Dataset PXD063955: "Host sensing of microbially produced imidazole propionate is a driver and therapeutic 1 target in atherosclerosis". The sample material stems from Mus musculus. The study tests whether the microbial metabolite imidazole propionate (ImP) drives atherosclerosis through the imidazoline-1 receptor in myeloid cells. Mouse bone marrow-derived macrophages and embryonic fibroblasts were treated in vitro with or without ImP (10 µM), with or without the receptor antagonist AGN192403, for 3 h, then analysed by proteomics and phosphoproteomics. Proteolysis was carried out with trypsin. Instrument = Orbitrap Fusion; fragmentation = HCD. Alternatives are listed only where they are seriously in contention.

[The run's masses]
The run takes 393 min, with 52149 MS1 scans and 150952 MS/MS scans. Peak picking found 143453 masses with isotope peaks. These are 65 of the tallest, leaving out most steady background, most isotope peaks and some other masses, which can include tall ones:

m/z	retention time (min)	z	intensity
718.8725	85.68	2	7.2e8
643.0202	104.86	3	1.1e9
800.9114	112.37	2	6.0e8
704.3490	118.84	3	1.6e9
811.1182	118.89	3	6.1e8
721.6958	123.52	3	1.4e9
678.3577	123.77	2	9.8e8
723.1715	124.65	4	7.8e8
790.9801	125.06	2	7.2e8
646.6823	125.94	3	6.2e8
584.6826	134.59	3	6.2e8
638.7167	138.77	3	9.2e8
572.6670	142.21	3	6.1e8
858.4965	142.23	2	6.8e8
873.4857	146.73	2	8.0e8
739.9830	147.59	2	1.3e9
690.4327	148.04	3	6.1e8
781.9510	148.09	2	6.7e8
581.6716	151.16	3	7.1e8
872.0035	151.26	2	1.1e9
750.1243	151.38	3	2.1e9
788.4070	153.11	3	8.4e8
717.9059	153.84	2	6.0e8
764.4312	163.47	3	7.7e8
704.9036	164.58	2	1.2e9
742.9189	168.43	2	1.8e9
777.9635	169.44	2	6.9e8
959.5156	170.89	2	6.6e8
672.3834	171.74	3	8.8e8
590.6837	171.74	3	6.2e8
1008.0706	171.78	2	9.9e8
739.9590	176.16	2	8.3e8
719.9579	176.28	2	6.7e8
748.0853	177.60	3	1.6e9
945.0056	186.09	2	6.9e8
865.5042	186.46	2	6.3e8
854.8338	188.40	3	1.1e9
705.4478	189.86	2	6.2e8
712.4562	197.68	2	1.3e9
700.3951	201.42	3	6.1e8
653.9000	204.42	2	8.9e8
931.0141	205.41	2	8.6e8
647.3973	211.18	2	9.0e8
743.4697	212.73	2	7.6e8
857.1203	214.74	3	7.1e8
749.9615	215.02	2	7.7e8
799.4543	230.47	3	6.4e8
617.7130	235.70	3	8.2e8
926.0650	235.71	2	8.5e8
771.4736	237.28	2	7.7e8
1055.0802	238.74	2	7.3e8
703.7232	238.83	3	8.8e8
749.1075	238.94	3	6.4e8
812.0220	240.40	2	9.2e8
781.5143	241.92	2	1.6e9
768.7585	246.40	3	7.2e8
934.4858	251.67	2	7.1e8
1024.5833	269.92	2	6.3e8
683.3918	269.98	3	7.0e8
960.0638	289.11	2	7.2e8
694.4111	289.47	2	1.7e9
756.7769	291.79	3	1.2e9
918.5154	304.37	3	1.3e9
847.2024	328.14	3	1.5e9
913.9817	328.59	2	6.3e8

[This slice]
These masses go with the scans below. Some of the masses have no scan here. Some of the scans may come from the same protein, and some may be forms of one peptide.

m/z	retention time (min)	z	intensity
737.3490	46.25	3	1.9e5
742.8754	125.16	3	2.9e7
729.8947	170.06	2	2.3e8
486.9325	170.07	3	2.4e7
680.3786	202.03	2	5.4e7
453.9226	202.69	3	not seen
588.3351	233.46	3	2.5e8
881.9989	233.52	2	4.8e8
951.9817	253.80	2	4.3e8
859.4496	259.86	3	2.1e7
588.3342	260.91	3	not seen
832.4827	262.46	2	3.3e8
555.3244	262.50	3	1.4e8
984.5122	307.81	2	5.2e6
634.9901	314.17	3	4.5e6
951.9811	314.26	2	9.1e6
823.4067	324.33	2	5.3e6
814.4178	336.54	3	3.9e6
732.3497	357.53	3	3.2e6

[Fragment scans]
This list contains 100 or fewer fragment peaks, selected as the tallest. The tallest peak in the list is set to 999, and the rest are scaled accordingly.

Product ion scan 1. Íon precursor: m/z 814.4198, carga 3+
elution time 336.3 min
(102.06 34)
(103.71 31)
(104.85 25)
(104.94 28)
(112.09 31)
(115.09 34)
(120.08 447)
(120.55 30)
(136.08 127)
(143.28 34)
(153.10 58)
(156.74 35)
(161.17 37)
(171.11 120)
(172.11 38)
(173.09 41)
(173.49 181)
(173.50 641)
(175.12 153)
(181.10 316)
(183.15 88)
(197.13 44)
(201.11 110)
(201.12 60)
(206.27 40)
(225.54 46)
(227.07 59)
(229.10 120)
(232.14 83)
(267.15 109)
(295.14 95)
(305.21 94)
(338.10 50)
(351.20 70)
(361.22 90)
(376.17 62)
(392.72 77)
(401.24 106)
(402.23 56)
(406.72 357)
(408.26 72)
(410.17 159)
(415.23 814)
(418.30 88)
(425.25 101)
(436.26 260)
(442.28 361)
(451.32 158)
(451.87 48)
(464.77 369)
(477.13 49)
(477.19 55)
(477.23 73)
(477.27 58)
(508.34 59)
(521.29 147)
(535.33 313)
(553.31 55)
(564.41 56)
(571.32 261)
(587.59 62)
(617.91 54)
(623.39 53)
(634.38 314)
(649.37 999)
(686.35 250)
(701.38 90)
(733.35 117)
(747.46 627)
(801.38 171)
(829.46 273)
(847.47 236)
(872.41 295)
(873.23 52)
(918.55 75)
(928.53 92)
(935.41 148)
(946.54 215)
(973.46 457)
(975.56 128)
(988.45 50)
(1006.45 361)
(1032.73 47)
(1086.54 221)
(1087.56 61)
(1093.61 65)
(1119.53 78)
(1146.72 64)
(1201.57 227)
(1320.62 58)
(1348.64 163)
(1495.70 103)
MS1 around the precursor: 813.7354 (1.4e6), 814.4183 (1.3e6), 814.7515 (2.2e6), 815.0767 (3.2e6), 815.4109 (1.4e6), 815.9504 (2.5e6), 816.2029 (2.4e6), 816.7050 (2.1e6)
Identified fragments: 175.12 [y1 +R] | 232.14 [y2 +G] | 442.28 [y4 +PL] | 571.32 [y5 +E] | 686.35 [y6 +D] | 801.38 [y7 +D] | 872.41 [y8 +A] | 973.46 [y9 +T] | 1086.54 [y10 +I] | 1201.57 [y11 +D] | 1348.64 [y12 +F] | 436.26 [b1 +[TMTpro]-M] | 535.33 [b2 +V] | 649.37 [b3 +N] | 847.47 [b5 +PT] | 946.54 [b6 +V] | 1093.61 [b7 +F] | 425.25 [y4-NH3] | 553.31 [y5-H2O] | 829.46 [b5-H2O] | 928.53 [b6-H2O] | 408.26 [a1] | 918.55 [a6] | 171.11 [int LG] | 173.09 [int TA] | 201.12 [int TV] | 267.15 [int FF-CO] | 295.14 [int FF] | 410.17 [int FFD] | 102.06 [imm. E] | 112.09 [imm. R-NH3] | 120.08 [imm. F] | 305.21 [intact tag]
Match: [TMTpro]-MVNPTVFFDITADDEPLGR
Match confidence: confident
Alternatives: n/a

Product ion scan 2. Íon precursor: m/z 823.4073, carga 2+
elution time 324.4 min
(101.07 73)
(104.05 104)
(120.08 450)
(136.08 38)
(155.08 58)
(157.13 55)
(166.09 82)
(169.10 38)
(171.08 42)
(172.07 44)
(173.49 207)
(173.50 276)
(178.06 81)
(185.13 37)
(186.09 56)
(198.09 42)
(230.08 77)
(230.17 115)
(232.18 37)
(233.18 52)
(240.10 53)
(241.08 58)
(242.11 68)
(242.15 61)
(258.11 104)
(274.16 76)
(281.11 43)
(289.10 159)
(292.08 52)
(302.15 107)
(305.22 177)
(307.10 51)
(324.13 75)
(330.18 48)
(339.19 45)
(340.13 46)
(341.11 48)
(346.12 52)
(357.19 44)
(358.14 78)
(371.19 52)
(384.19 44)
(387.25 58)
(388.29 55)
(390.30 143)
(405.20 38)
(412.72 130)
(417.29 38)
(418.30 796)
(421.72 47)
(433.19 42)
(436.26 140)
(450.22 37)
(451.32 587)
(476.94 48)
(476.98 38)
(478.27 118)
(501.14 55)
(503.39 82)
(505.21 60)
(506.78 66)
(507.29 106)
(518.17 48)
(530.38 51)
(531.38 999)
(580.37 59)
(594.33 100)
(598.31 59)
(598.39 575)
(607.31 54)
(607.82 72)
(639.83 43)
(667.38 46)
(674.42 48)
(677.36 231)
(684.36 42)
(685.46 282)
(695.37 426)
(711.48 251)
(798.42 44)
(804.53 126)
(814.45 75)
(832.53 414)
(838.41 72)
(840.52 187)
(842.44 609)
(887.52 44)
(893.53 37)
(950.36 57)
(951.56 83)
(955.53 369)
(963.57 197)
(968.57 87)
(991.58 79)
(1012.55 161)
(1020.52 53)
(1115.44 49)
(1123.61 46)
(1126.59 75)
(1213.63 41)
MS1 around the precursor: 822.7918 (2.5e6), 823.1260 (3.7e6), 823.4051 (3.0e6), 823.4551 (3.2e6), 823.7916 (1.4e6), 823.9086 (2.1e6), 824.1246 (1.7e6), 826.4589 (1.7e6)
Identified fragments: 166.09 [y1 +F] | 281.11 [y2 +D] | 1115.44 [y10] | 418.30 [b1 +[TMTpro]-I] | 531.38 [b2 +I] | 685.46 [b4 +PG] | 832.53 [b5 +F] | 963.57 [b6 +M] | 1123.61 [b7 +C[Carbamidomethyl]] | 505.21 [y5-H2O] | 390.30 [a1] | 503.39 [a2] | 804.53 [a5] | 230.08 [int GGD] | 302.15 [int PGF] | 346.12 [int C[Carbamidomethyl]QG] | 358.14 [int QGGD] | 433.19 [int PGFM] | 101.07 [imm. Q] | 104.05 [imm. M] | 120.08 [imm. F] | 305.22 [intact tag]
Match: [TMTpro]-IIPGFMC[Carbamidomethyl]QGGDF
Match confidence: confident
Alternatives: n/a

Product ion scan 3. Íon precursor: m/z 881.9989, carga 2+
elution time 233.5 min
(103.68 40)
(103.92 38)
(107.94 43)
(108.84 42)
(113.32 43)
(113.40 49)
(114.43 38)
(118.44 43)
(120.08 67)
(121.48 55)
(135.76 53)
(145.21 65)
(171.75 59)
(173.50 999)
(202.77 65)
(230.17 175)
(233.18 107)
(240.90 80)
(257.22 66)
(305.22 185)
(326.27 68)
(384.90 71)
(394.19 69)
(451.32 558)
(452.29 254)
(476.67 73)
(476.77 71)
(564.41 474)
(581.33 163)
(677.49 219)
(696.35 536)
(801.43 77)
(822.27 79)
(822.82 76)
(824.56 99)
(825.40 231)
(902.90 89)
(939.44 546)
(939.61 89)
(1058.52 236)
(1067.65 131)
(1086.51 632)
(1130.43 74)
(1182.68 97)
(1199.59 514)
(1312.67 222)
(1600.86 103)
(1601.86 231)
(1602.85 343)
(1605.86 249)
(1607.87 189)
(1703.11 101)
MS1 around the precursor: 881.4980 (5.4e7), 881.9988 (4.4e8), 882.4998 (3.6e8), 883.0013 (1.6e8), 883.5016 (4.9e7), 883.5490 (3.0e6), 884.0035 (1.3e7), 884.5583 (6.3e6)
Identified fragments: 451.32 [y1 +K[TMTpro]] | 564.41 [y2 +L] | 677.49 [y3 +I] | 824.56 [y4 +F] | 1067.65 [y6 +EN] | 1182.68 [y7 +D] | 452.29 [b1 +[TMTpro]-F] | 581.33 [b2 +E] | 696.35 [b3 +D] | 825.40 [b4 +E] | 939.44 [b5 +N] | 1086.51 [b6 +F] | 1199.59 [b7 +I] | 1312.67 [b8 +L] | 1058.52 [a6] | 120.08 [imm. F] | 305.22 [intact tag]
Match: [TMTpro]-FEDENFILK[TMTpro]
Match confidence: confident
Alternatives: n/a

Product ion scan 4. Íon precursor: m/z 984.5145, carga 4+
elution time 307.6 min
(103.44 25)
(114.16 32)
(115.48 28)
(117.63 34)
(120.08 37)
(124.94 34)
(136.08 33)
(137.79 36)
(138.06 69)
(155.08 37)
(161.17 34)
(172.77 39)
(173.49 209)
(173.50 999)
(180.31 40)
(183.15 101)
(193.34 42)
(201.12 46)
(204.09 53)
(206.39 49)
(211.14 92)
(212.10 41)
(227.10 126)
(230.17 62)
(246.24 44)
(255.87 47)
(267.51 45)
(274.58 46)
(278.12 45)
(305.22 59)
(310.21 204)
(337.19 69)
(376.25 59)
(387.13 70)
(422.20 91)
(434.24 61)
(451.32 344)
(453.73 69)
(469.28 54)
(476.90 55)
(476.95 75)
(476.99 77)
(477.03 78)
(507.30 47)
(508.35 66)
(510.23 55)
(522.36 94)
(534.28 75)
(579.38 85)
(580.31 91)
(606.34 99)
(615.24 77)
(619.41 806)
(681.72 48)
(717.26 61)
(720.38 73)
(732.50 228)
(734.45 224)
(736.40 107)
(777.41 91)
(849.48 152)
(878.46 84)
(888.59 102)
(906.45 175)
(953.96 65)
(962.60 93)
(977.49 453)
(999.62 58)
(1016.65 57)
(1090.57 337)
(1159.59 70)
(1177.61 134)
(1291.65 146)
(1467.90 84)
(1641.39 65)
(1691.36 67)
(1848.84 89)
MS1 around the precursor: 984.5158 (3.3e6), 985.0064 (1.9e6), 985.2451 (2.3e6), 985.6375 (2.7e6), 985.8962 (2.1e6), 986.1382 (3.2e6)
Identified fragments: 451.32 [y1 +K[TMTpro]] | 522.36 [y2 +A] | 619.41 [y3 +P] | 310.21 [y3^2+] | 732.50 [y4 +L] | 888.59 [y6 +GV] | 1016.65 [y7 +Q] | 1467.90 [y12] | 734.45 [y12^2+] | 376.25 [b1 +[TMTpro]-A] | 606.34 [b3 +TE] | 720.38 [b5 +GG] | 777.41 [b6 +G] | 906.45 [b7 +E] | 977.49 [b8 +A] | 1090.57 [b9 +L] | 1177.61 [b10 +S] | 1291.65 [b12 +GG] | 999.62 [y7-NH3] | 1159.59 [b10-H2O] | 155.08 [int GP] | 183.15 [int PL-CO] | 201.12 [int LS] | 211.14 [int PL] | 212.10 [int GGP] | 227.10 [int PE] | 387.13 [int PEC[Carbamidomethyl]] | 580.31 [int PGPSLQ] | 615.24 [int PEC[Carbamidomethyl]EV] | 136.08 [imm. Y] | 305.22 [intact tag]
Match: [TMTpro]-ATEGGGEALSGGPEC[Carbamidomethyl]EVPLMGYPGPSLQGVLPAK[TMTpro] isolated at M+1
Match confidence: probable
Alternatives: n/a

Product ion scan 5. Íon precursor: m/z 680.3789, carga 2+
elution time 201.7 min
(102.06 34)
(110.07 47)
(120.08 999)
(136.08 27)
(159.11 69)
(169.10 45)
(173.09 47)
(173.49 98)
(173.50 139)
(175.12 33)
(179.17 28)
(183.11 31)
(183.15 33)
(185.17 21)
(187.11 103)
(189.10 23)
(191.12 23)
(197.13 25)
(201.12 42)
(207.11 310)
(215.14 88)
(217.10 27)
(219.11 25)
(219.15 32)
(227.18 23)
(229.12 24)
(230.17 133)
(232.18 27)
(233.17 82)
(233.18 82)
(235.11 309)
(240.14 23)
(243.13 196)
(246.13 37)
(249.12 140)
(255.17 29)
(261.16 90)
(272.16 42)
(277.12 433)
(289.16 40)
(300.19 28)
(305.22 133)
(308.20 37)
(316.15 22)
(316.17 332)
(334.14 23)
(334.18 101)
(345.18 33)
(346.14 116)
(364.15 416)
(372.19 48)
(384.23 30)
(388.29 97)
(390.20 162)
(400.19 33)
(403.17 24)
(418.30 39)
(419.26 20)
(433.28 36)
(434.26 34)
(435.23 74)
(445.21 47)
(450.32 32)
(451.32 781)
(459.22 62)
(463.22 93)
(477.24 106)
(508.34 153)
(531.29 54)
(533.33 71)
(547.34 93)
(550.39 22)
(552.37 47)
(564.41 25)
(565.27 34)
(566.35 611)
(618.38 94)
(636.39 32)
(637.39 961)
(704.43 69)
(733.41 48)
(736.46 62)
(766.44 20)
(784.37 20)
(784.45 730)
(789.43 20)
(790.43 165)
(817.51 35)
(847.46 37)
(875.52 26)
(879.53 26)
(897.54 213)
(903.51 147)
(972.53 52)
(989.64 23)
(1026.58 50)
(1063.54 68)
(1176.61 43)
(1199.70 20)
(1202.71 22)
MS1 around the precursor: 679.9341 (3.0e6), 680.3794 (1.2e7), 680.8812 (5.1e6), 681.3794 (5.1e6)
Identified fragments: 451.32 [y1 +K[TMTpro]] | 566.35 [y2 +D] | 637.39 [y3 +A] | 784.45 [y4 +F] | 897.54 [y5 +L] | 1026.58 [y6 +E] | 187.11 [b2 +VS] | 334.18 [b3 +F] | 463.22 [b4 +E] | 766.44 [y4-H2O] | 879.53 [y5-H2O] | 169.10 [b2-H2O] | 316.17 [b3-H2O] | 445.21 [b4-H2O] | 159.11 [a2] | 435.23 [a4] | 191.12 [int FA-CO] | 207.11 [int SF-CO] | 215.14 [int EL-CO] | 217.10 [int SF-H2O] | 219.11 [int FA] | 233.17 [int LF-CO] | 235.11 [int SF] | 243.13 [int EL] | 249.12 [int FE-CO] | 261.16 [int LF] | 277.12 [int FE] | 334.14 [int FAD] | 346.14 [int SFE-H2O] | 364.15 [int SFE] | 372.19 [int FEL-H2O] | 390.20 [int FEL] | 477.24 [int SFEL] | 102.06 [imm. E] | 120.08 [imm. F] | 305.22 [intact tag]
Match: VSFELFADK[TMTpro]
Match confidence: confident
Alternatives: n/a

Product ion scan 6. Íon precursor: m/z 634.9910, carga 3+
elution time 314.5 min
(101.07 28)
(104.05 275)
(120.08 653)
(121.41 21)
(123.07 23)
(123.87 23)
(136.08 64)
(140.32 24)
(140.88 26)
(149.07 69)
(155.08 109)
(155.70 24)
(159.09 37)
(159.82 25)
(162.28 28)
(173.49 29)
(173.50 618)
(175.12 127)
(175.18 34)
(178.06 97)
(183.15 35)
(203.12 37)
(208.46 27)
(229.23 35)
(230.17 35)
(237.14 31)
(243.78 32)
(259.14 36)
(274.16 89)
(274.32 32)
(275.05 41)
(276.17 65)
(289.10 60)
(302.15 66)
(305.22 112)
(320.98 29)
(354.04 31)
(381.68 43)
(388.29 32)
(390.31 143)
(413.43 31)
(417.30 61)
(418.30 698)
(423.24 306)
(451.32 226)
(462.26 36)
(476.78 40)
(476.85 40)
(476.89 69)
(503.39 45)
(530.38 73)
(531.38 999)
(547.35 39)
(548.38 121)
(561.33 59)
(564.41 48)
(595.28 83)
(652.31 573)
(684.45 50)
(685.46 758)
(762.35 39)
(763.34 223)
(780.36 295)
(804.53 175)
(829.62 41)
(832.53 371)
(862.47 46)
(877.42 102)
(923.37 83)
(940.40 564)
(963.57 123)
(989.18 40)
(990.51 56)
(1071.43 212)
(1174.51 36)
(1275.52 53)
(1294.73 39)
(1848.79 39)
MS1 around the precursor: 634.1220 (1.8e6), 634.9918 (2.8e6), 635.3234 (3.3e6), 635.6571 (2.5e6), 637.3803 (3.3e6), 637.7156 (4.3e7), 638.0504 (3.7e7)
Compared with scan 2, this peptide measures about 257.15 Da heavier. Shared peaks include scan 2's b1, b2, b4, b5 and b6. Moved by the same mass: that scan's y1 to 423.24 (y3 here).
Identified fragments: 175.12 [y1 +R] | 276.17 [y2 +T] | 423.24 [y3 +F] | 595.28 [y5 +GD] | 652.31 [y6 +G] | 780.36 [y7 +Q] | 940.40 [y8 +C[Carbamidomethyl]] | 1071.43 [y9 +M] | 1275.52 [y11 +GF] | 418.30 [b1 +[TMTpro]-I] | 531.38 [b2 +I] | 685.46 [b4 +PG] | 832.53 [b5 +F] | 963.57 [b6 +M] | 259.14 [y2-NH3] | 203.12 [y3-H2O^2+] | 762.35 [y7-H2O] | 763.34 [y7-NH3] | 381.68 [y7-H2O^2+] | 923.37 [y8-NH3] | 390.31 [a1] | 503.39 [a2] | 804.53 [a5] | 155.08 [int PG] | 289.10 [int C[Carbamidomethyl]Q] | 302.15 [int PGF] | 101.07 [imm. Q] | 104.05 [imm. M] | 120.08 [imm. F] | 305.22 [intact tag]
Match: [TMTpro]-IIPGFMC[Carbamidomethyl]QGGDFTR
Match confidence: confident
Alternatives: n/a

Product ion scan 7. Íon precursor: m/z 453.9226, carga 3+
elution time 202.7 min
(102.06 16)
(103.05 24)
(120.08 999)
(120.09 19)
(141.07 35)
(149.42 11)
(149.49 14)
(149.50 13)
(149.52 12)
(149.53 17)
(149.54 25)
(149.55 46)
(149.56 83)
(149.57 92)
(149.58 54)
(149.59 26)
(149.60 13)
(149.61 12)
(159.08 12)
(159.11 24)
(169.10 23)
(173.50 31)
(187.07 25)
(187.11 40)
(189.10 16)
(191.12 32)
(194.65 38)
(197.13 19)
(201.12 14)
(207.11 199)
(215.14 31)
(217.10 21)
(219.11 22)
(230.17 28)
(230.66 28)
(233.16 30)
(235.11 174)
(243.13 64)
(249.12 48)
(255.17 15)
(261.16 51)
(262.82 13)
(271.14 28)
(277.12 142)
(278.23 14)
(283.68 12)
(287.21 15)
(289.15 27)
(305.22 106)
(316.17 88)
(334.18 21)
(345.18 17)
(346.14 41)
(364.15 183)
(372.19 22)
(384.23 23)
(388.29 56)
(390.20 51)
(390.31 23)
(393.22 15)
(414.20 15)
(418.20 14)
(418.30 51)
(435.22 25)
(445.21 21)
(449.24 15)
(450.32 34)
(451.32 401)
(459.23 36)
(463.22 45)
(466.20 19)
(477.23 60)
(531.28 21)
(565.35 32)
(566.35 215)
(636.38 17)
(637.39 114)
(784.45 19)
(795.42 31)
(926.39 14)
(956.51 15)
The same neutral mass as scan 5, in a different charge state. Shared peaks include scan 5's b2, b3, b4, y1, y2, y3 and y4.
Identified fragments: 451.32 [y1 +K[TMTpro]] | 566.35 [y2 +D] | 283.68 [y2^2+] | 637.39 [y3 +A] | 784.45 [y4 +F] | 187.11 [b2 +VS] | 334.18 [b3 +F] | 463.22 [b4 +E] | 169.10 [b2-H2O] | 316.17 [b3-H2O] | 445.21 [b4-H2O] | 159.11 [a2] | 435.22 [a4] | 159.08 [int AD-CO] | 187.07 [int AD] | 191.12 [int FA-CO] | 207.11 [int SF-CO] | 215.14 [int EL-CO] | 217.10 [int SF-H2O] | 219.11 [int FA] | 233.16 [int LF-CO] | 235.11 [int SF] | 243.13 [int EL] | 249.12 [int FE-CO] | 261.16 [int LF] | 277.12 [int FE] | 346.14 [int SFE-H2O] | 364.15 [int SFE] | 372.19 [int FEL-H2O] | 390.20 [int FEL] | 477.23 [int SFEL] | 102.06 [imm. E] | 120.08 [imm. F] | 305.22 [intact tag]
Match: VSFELFADK[TMTpro]
Match confidence: confident
Alternatives: n/a

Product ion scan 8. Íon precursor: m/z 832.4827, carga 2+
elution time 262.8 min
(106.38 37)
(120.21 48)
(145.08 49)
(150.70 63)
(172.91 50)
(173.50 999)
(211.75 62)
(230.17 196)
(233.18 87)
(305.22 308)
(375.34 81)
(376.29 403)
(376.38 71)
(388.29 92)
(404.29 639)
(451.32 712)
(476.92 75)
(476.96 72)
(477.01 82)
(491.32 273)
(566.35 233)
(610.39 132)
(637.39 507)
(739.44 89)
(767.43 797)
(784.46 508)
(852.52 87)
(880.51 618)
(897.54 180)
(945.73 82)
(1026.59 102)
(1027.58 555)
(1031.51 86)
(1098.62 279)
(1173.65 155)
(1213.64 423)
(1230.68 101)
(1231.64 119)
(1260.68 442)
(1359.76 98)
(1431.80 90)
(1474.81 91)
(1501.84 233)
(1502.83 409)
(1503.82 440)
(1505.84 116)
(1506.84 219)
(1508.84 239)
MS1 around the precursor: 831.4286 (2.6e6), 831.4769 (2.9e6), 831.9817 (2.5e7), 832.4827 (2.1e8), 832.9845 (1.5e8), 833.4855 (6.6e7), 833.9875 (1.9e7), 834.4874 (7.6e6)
Against scan 7, the neutral mass is about 304.20 Da heavier. Shared peaks include scan 7's y1, y2, y3 and y4. Shifted by that mass: scan 7's b2 to 491.32, b4 to 767.43.
Identified fragments: 451.32 [y1 +K[TMTpro]] | 566.35 [y2 +D] | 637.39 [y3 +A] | 784.46 [y4 +F] | 897.54 [y5 +L] | 1026.59 [y6 +E] | 1173.65 [y7 +F] | 1260.68 [y8 +S] | 404.29 [b1 +[TMTpro]-V] | 491.32 [b2 +S] | 767.43 [b4 +FE] | 880.51 [b5 +L] | 1027.58 [b6 +F] | 1098.62 [b7 +A] | 1213.64 [b8 +D] | 376.29 [a1] | 610.39 [a3] | 739.44 [a4] | 852.52 [a5] | 305.22 [intact tag]
Match: [TMTpro]-VSFELFADK[TMTpro]
Match confidence: confident
Alternatives: n/a

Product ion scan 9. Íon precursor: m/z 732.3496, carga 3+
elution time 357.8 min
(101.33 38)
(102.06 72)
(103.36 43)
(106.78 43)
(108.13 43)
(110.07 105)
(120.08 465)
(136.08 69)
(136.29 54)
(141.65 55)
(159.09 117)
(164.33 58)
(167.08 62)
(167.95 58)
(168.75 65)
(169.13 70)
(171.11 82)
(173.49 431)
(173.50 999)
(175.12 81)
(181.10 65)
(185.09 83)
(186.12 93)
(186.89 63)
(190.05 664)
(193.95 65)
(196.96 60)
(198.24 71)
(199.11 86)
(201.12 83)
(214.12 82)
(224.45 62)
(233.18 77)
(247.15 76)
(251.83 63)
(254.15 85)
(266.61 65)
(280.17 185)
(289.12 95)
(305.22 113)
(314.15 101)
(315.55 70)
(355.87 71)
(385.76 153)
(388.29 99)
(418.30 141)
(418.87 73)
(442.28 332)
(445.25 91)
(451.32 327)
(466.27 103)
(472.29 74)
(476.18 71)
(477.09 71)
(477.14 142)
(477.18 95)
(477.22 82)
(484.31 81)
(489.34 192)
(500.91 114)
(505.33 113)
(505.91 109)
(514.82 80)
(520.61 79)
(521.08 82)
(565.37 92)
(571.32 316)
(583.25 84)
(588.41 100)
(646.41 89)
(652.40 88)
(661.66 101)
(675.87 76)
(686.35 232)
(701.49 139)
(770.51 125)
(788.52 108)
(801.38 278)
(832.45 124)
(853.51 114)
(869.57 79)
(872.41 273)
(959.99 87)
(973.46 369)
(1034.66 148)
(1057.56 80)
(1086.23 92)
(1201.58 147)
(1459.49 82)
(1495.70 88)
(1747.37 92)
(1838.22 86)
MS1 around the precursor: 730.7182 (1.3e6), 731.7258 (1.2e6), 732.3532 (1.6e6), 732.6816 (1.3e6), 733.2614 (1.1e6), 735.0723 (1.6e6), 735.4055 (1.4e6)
Compared with scan 1, the neutral mass is about 246.21 Da lighter. The peaks in common include scan 1's y1, y4, y5, y6, y7, y8, y9 and y11. Shifted by that mass: scan 1's b2 to 289.12.
Identified fragments: 175.12 [y1 +R] | 442.28 [y4 +PLG] | 571.32 [y5 +E] | 686.35 [y6 +D] | 801.38 [y7 +D] | 872.41 [y8 +A] | 973.46 [y9 +T] | 1201.58 [y11 +DI] | 1495.70 [y13 +FF] | 190.05 [b1 +[Acetyl]-M[Oxidation]] | 289.12 [b2 +V] | 583.25 [b5-H2O] | 445.25 [int PTVF] | 102.06 [imm. E] | 120.08 [imm. F]
Match: [Acetyl]-M[Oxidation]VNPTVFFDITADDEPLGR
Match confidence: confident
Alternatives: n/a

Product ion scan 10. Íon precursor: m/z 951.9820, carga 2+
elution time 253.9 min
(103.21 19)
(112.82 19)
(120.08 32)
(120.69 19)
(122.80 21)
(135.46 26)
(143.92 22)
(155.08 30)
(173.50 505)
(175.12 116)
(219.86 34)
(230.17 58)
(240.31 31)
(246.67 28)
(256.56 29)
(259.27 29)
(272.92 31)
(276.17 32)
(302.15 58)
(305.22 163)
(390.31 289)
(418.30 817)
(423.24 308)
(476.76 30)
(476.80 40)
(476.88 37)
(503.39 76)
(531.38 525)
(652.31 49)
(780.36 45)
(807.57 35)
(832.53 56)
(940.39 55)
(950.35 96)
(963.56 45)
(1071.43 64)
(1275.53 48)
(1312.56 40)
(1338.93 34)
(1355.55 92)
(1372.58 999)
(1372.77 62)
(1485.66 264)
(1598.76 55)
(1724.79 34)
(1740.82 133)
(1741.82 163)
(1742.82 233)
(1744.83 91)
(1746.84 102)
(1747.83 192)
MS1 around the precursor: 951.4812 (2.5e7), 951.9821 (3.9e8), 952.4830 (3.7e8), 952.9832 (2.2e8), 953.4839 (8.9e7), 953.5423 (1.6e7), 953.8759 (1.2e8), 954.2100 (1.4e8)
Same neutral mass as scan 6, at another charge, but 61 min earlier. Recurring here: that scan's y1, y2, y3, y6, y7, y8, y9 and y11.
Identified fragments: 175.12 [y1 +R] | 276.17 [y2 +T] | 423.24 [y3 +F] | 652.31 [y6 +GGD] | 780.36 [y7 +Q] | 940.39 [y8 +C[Carbamidomethyl]] | 1071.43 [y9 +M] | 1275.53 [y11 +GF] | 1372.58 [y12 +P] | 1485.66 [y13 +I] | 418.30 [b1 +[TMTpro]-I] | 531.38 [b2 +I] | 832.53 [b5 +PGF] | 963.56 [b6 +M] | 1355.55 [y12-NH3] | 390.31 [a1] | 503.39 [a2] | 155.08 [int PG] | 302.15 [int PGF] | 120.08 [imm. F] | 305.22 [intact tag]
Match: [TMTpro]-IIPGFMC[Carbamidomethyl]QGGDFTR
Match confidence: confident
Alternatives: n/a

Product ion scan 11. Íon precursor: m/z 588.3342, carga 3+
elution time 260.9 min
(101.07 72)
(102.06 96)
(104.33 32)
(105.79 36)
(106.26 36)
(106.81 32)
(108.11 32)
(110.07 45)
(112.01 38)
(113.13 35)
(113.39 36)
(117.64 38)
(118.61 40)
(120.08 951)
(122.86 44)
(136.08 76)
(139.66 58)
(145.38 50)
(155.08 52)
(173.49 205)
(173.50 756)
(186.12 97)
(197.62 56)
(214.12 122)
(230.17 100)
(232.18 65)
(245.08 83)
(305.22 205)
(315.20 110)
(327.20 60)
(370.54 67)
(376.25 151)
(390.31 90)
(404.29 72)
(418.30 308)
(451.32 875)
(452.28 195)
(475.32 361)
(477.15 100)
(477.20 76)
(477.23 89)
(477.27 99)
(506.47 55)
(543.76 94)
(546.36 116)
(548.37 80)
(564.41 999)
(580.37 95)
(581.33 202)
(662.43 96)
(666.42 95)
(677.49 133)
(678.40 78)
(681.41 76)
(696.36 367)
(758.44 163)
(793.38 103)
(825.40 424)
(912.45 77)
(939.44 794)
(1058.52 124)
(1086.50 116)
Same neutral mass as scan 3, in a different charge state, but 27 min later. The peaks in common include that scan's b2, b3, b4, b5, b6, y1, y2 and y3.
Identified fragments: 451.32 [y1 +K[TMTpro]] | 564.41 [y2 +L] | 677.49 [y3 +I] | 452.28 [b1 +[TMTpro]-F] | 581.33 [b2 +E] | 696.36 [b3 +D] | 825.40 [b4 +E] | 939.44 [b5 +N] | 1086.50 [b6 +F] | 1058.52 [a6] | 245.08 [int ED] | 102.06 [imm. E] | 120.08 [imm. F] | 305.22 [intact tag]
Match: [TMTpro]-FEDENFILK[TMTpro]
Match confidence: confident
Alternatives: n/a

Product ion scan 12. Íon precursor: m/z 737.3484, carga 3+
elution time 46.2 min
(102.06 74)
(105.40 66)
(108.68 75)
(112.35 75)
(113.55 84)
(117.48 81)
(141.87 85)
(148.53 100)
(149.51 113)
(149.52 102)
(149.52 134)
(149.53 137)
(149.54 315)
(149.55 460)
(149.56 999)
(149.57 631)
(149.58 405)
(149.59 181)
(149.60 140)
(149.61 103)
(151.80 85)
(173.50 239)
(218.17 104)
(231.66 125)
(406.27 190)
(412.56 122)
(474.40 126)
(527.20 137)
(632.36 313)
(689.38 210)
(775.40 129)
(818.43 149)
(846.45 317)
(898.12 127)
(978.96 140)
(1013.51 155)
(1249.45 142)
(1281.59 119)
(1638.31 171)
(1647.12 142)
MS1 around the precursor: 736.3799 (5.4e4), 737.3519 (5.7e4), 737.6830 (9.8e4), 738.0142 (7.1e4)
Identified fragments: 846.45 [y8] | 406.27 [b1 +[TMTpro]-T] | 632.36 [b3 +PE] | 689.38 [b4 +G] | 818.43 [b5 +E] | 102.06 [imm. E]
Match: [TMTpro]-TPEGEEAC[Carbamidomethyl]GEANTSQAVR
Match confidence: probable
Alternatives: n/a

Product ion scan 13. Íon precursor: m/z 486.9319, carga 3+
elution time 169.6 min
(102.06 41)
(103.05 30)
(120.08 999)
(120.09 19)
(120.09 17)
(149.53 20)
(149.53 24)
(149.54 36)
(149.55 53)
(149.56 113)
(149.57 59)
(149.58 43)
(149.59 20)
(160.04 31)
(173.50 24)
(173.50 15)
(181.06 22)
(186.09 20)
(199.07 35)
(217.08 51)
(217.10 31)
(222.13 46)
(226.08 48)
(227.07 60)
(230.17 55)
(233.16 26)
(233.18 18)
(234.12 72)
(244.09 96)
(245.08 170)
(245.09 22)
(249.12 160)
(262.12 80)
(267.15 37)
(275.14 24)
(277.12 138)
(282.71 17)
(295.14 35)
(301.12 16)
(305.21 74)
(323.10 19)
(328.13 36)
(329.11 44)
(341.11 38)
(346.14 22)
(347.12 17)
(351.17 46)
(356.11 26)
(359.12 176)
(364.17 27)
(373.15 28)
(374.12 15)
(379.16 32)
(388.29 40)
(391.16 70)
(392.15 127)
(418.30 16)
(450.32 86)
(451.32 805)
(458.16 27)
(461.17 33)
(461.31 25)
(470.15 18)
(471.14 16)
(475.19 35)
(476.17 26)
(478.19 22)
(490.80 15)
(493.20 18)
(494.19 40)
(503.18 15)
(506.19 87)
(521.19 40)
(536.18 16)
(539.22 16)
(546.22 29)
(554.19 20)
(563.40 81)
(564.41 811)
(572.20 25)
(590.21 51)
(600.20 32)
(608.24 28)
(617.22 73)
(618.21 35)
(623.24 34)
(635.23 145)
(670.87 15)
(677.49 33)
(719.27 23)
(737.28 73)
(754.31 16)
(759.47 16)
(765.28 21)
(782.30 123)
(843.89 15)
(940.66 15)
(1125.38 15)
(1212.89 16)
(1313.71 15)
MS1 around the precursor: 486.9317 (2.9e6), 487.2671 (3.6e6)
Relative to scan 11, the neutral mass is about 304.21 Da lighter. Shared peaks include scan 11's y1, y2 and y3. Shifted by that mass: scan 11's b2 to 277.12, b3 to 392.15, b4 to 521.19, b5 to 635.23, b6 to 782.30.
Identified fragments: 451.32 [y1 +K[TMTpro]] | 564.41 [y2 +L] | 282.71 [y2^2+] | 677.49 [y3 +I] | 277.12 [b2 +FE] | 392.15 [b3 +D] | 521.19 [b4 +E] | 635.23 [b5 +N] | 782.30 [b6 +F] | 503.18 [b4-H2O] | 617.22 [b5-H2O] | 618.21 [b5-NH3] | 765.28 [b6-NH3] | 249.12 [a2] | 754.31 [a6] | 217.08 [int ED-CO] | 226.08 [int EN-H2O] | 227.07 [int ED-H2O] | 234.12 [int NF-CO] | 244.09 [int EN] | 245.08 [int ED] | 262.12 [int NF] | 341.11 [int DEN-H2O] | 356.11 [int EDE-H2O] | 359.12 [int DEN] | 373.15 [int ENF-H2O] | 374.12 [int EDE] | 391.16 [int ENF] | 506.19 [int DENF] | 102.06 [imm. E] | 120.08 [imm. F] | 305.21 [intact tag]
Match: FEDENFILK[TMTpro]
Match confidence: confident
Alternatives: n/a

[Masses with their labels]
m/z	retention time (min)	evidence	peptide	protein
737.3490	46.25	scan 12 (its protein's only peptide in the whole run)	[TMTpro]-TPEGEEAC[Carbamidomethyl]GEANTSQAVR	Vasn (rests on one peptide)
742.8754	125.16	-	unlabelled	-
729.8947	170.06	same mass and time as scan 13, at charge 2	FEDENFILK[TMTpro]	Ppia
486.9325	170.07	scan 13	FEDENFILK[TMTpro]	Ppia
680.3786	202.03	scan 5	VSFELFADK[TMTpro]	Ppia
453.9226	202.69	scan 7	VSFELFADK[TMTpro]	Ppia
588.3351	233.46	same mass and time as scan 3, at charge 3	[TMTpro]-FEDENFILK[TMTpro]	Ppia
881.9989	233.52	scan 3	[TMTpro]-FEDENFILK[TMTpro]	Ppia
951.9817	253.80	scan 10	[TMTpro]-IIPGFMC[Carbamidomethyl]QGGDFTR	Ppia
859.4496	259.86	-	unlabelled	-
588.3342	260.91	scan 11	[TMTpro]-FEDENFILK[TMTpro]	Ppia
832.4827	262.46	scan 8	[TMTpro]-VSFELFADK[TMTpro]	Ppia
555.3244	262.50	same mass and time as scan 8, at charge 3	[TMTpro]-VSFELFADK[TMTpro]	Ppia
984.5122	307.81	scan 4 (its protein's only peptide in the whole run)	[TMTpro]-ATEGGGEALSGGPEC[Carbamidomethyl]EVPLMGYPGPSLQGVLPAK[TMTpro] isolated at M+1	Vasn (rests on one peptide)
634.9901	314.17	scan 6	[TMTpro]-IIPGFMC[Carbamidomethyl]QGGDFTR	Ppia
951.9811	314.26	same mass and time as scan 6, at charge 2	[TMTpro]-IIPGFMC[Carbamidomethyl]QGGDFTR	Ppia
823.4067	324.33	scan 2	[TMTpro]-IIPGFMC[Carbamidomethyl]QGGDF	Ppia
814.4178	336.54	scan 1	[TMTpro]-MVNPTVFFDITADDEPLGR	Ppia
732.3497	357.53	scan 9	[Acetyl]-M[Oxidation]VNPTVFFDITADDEPLGR	Ppia

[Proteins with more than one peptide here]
- Scans 1, 2, 3, 5, 6, 7, 8, 9, 10, 11 and 13: 5 peptides of Peptidyl-prolyl cis-trans isomerase A (Ppia, P17742). These scans cover residues 1-28, 56-69 and 83-91 of its 164 residues.
- Scans 4 and 12: 2 peptides of Vasorin (Vasn, Q9CZT5). These scans cover residues 544-561 and 637-670 of its 673 residues.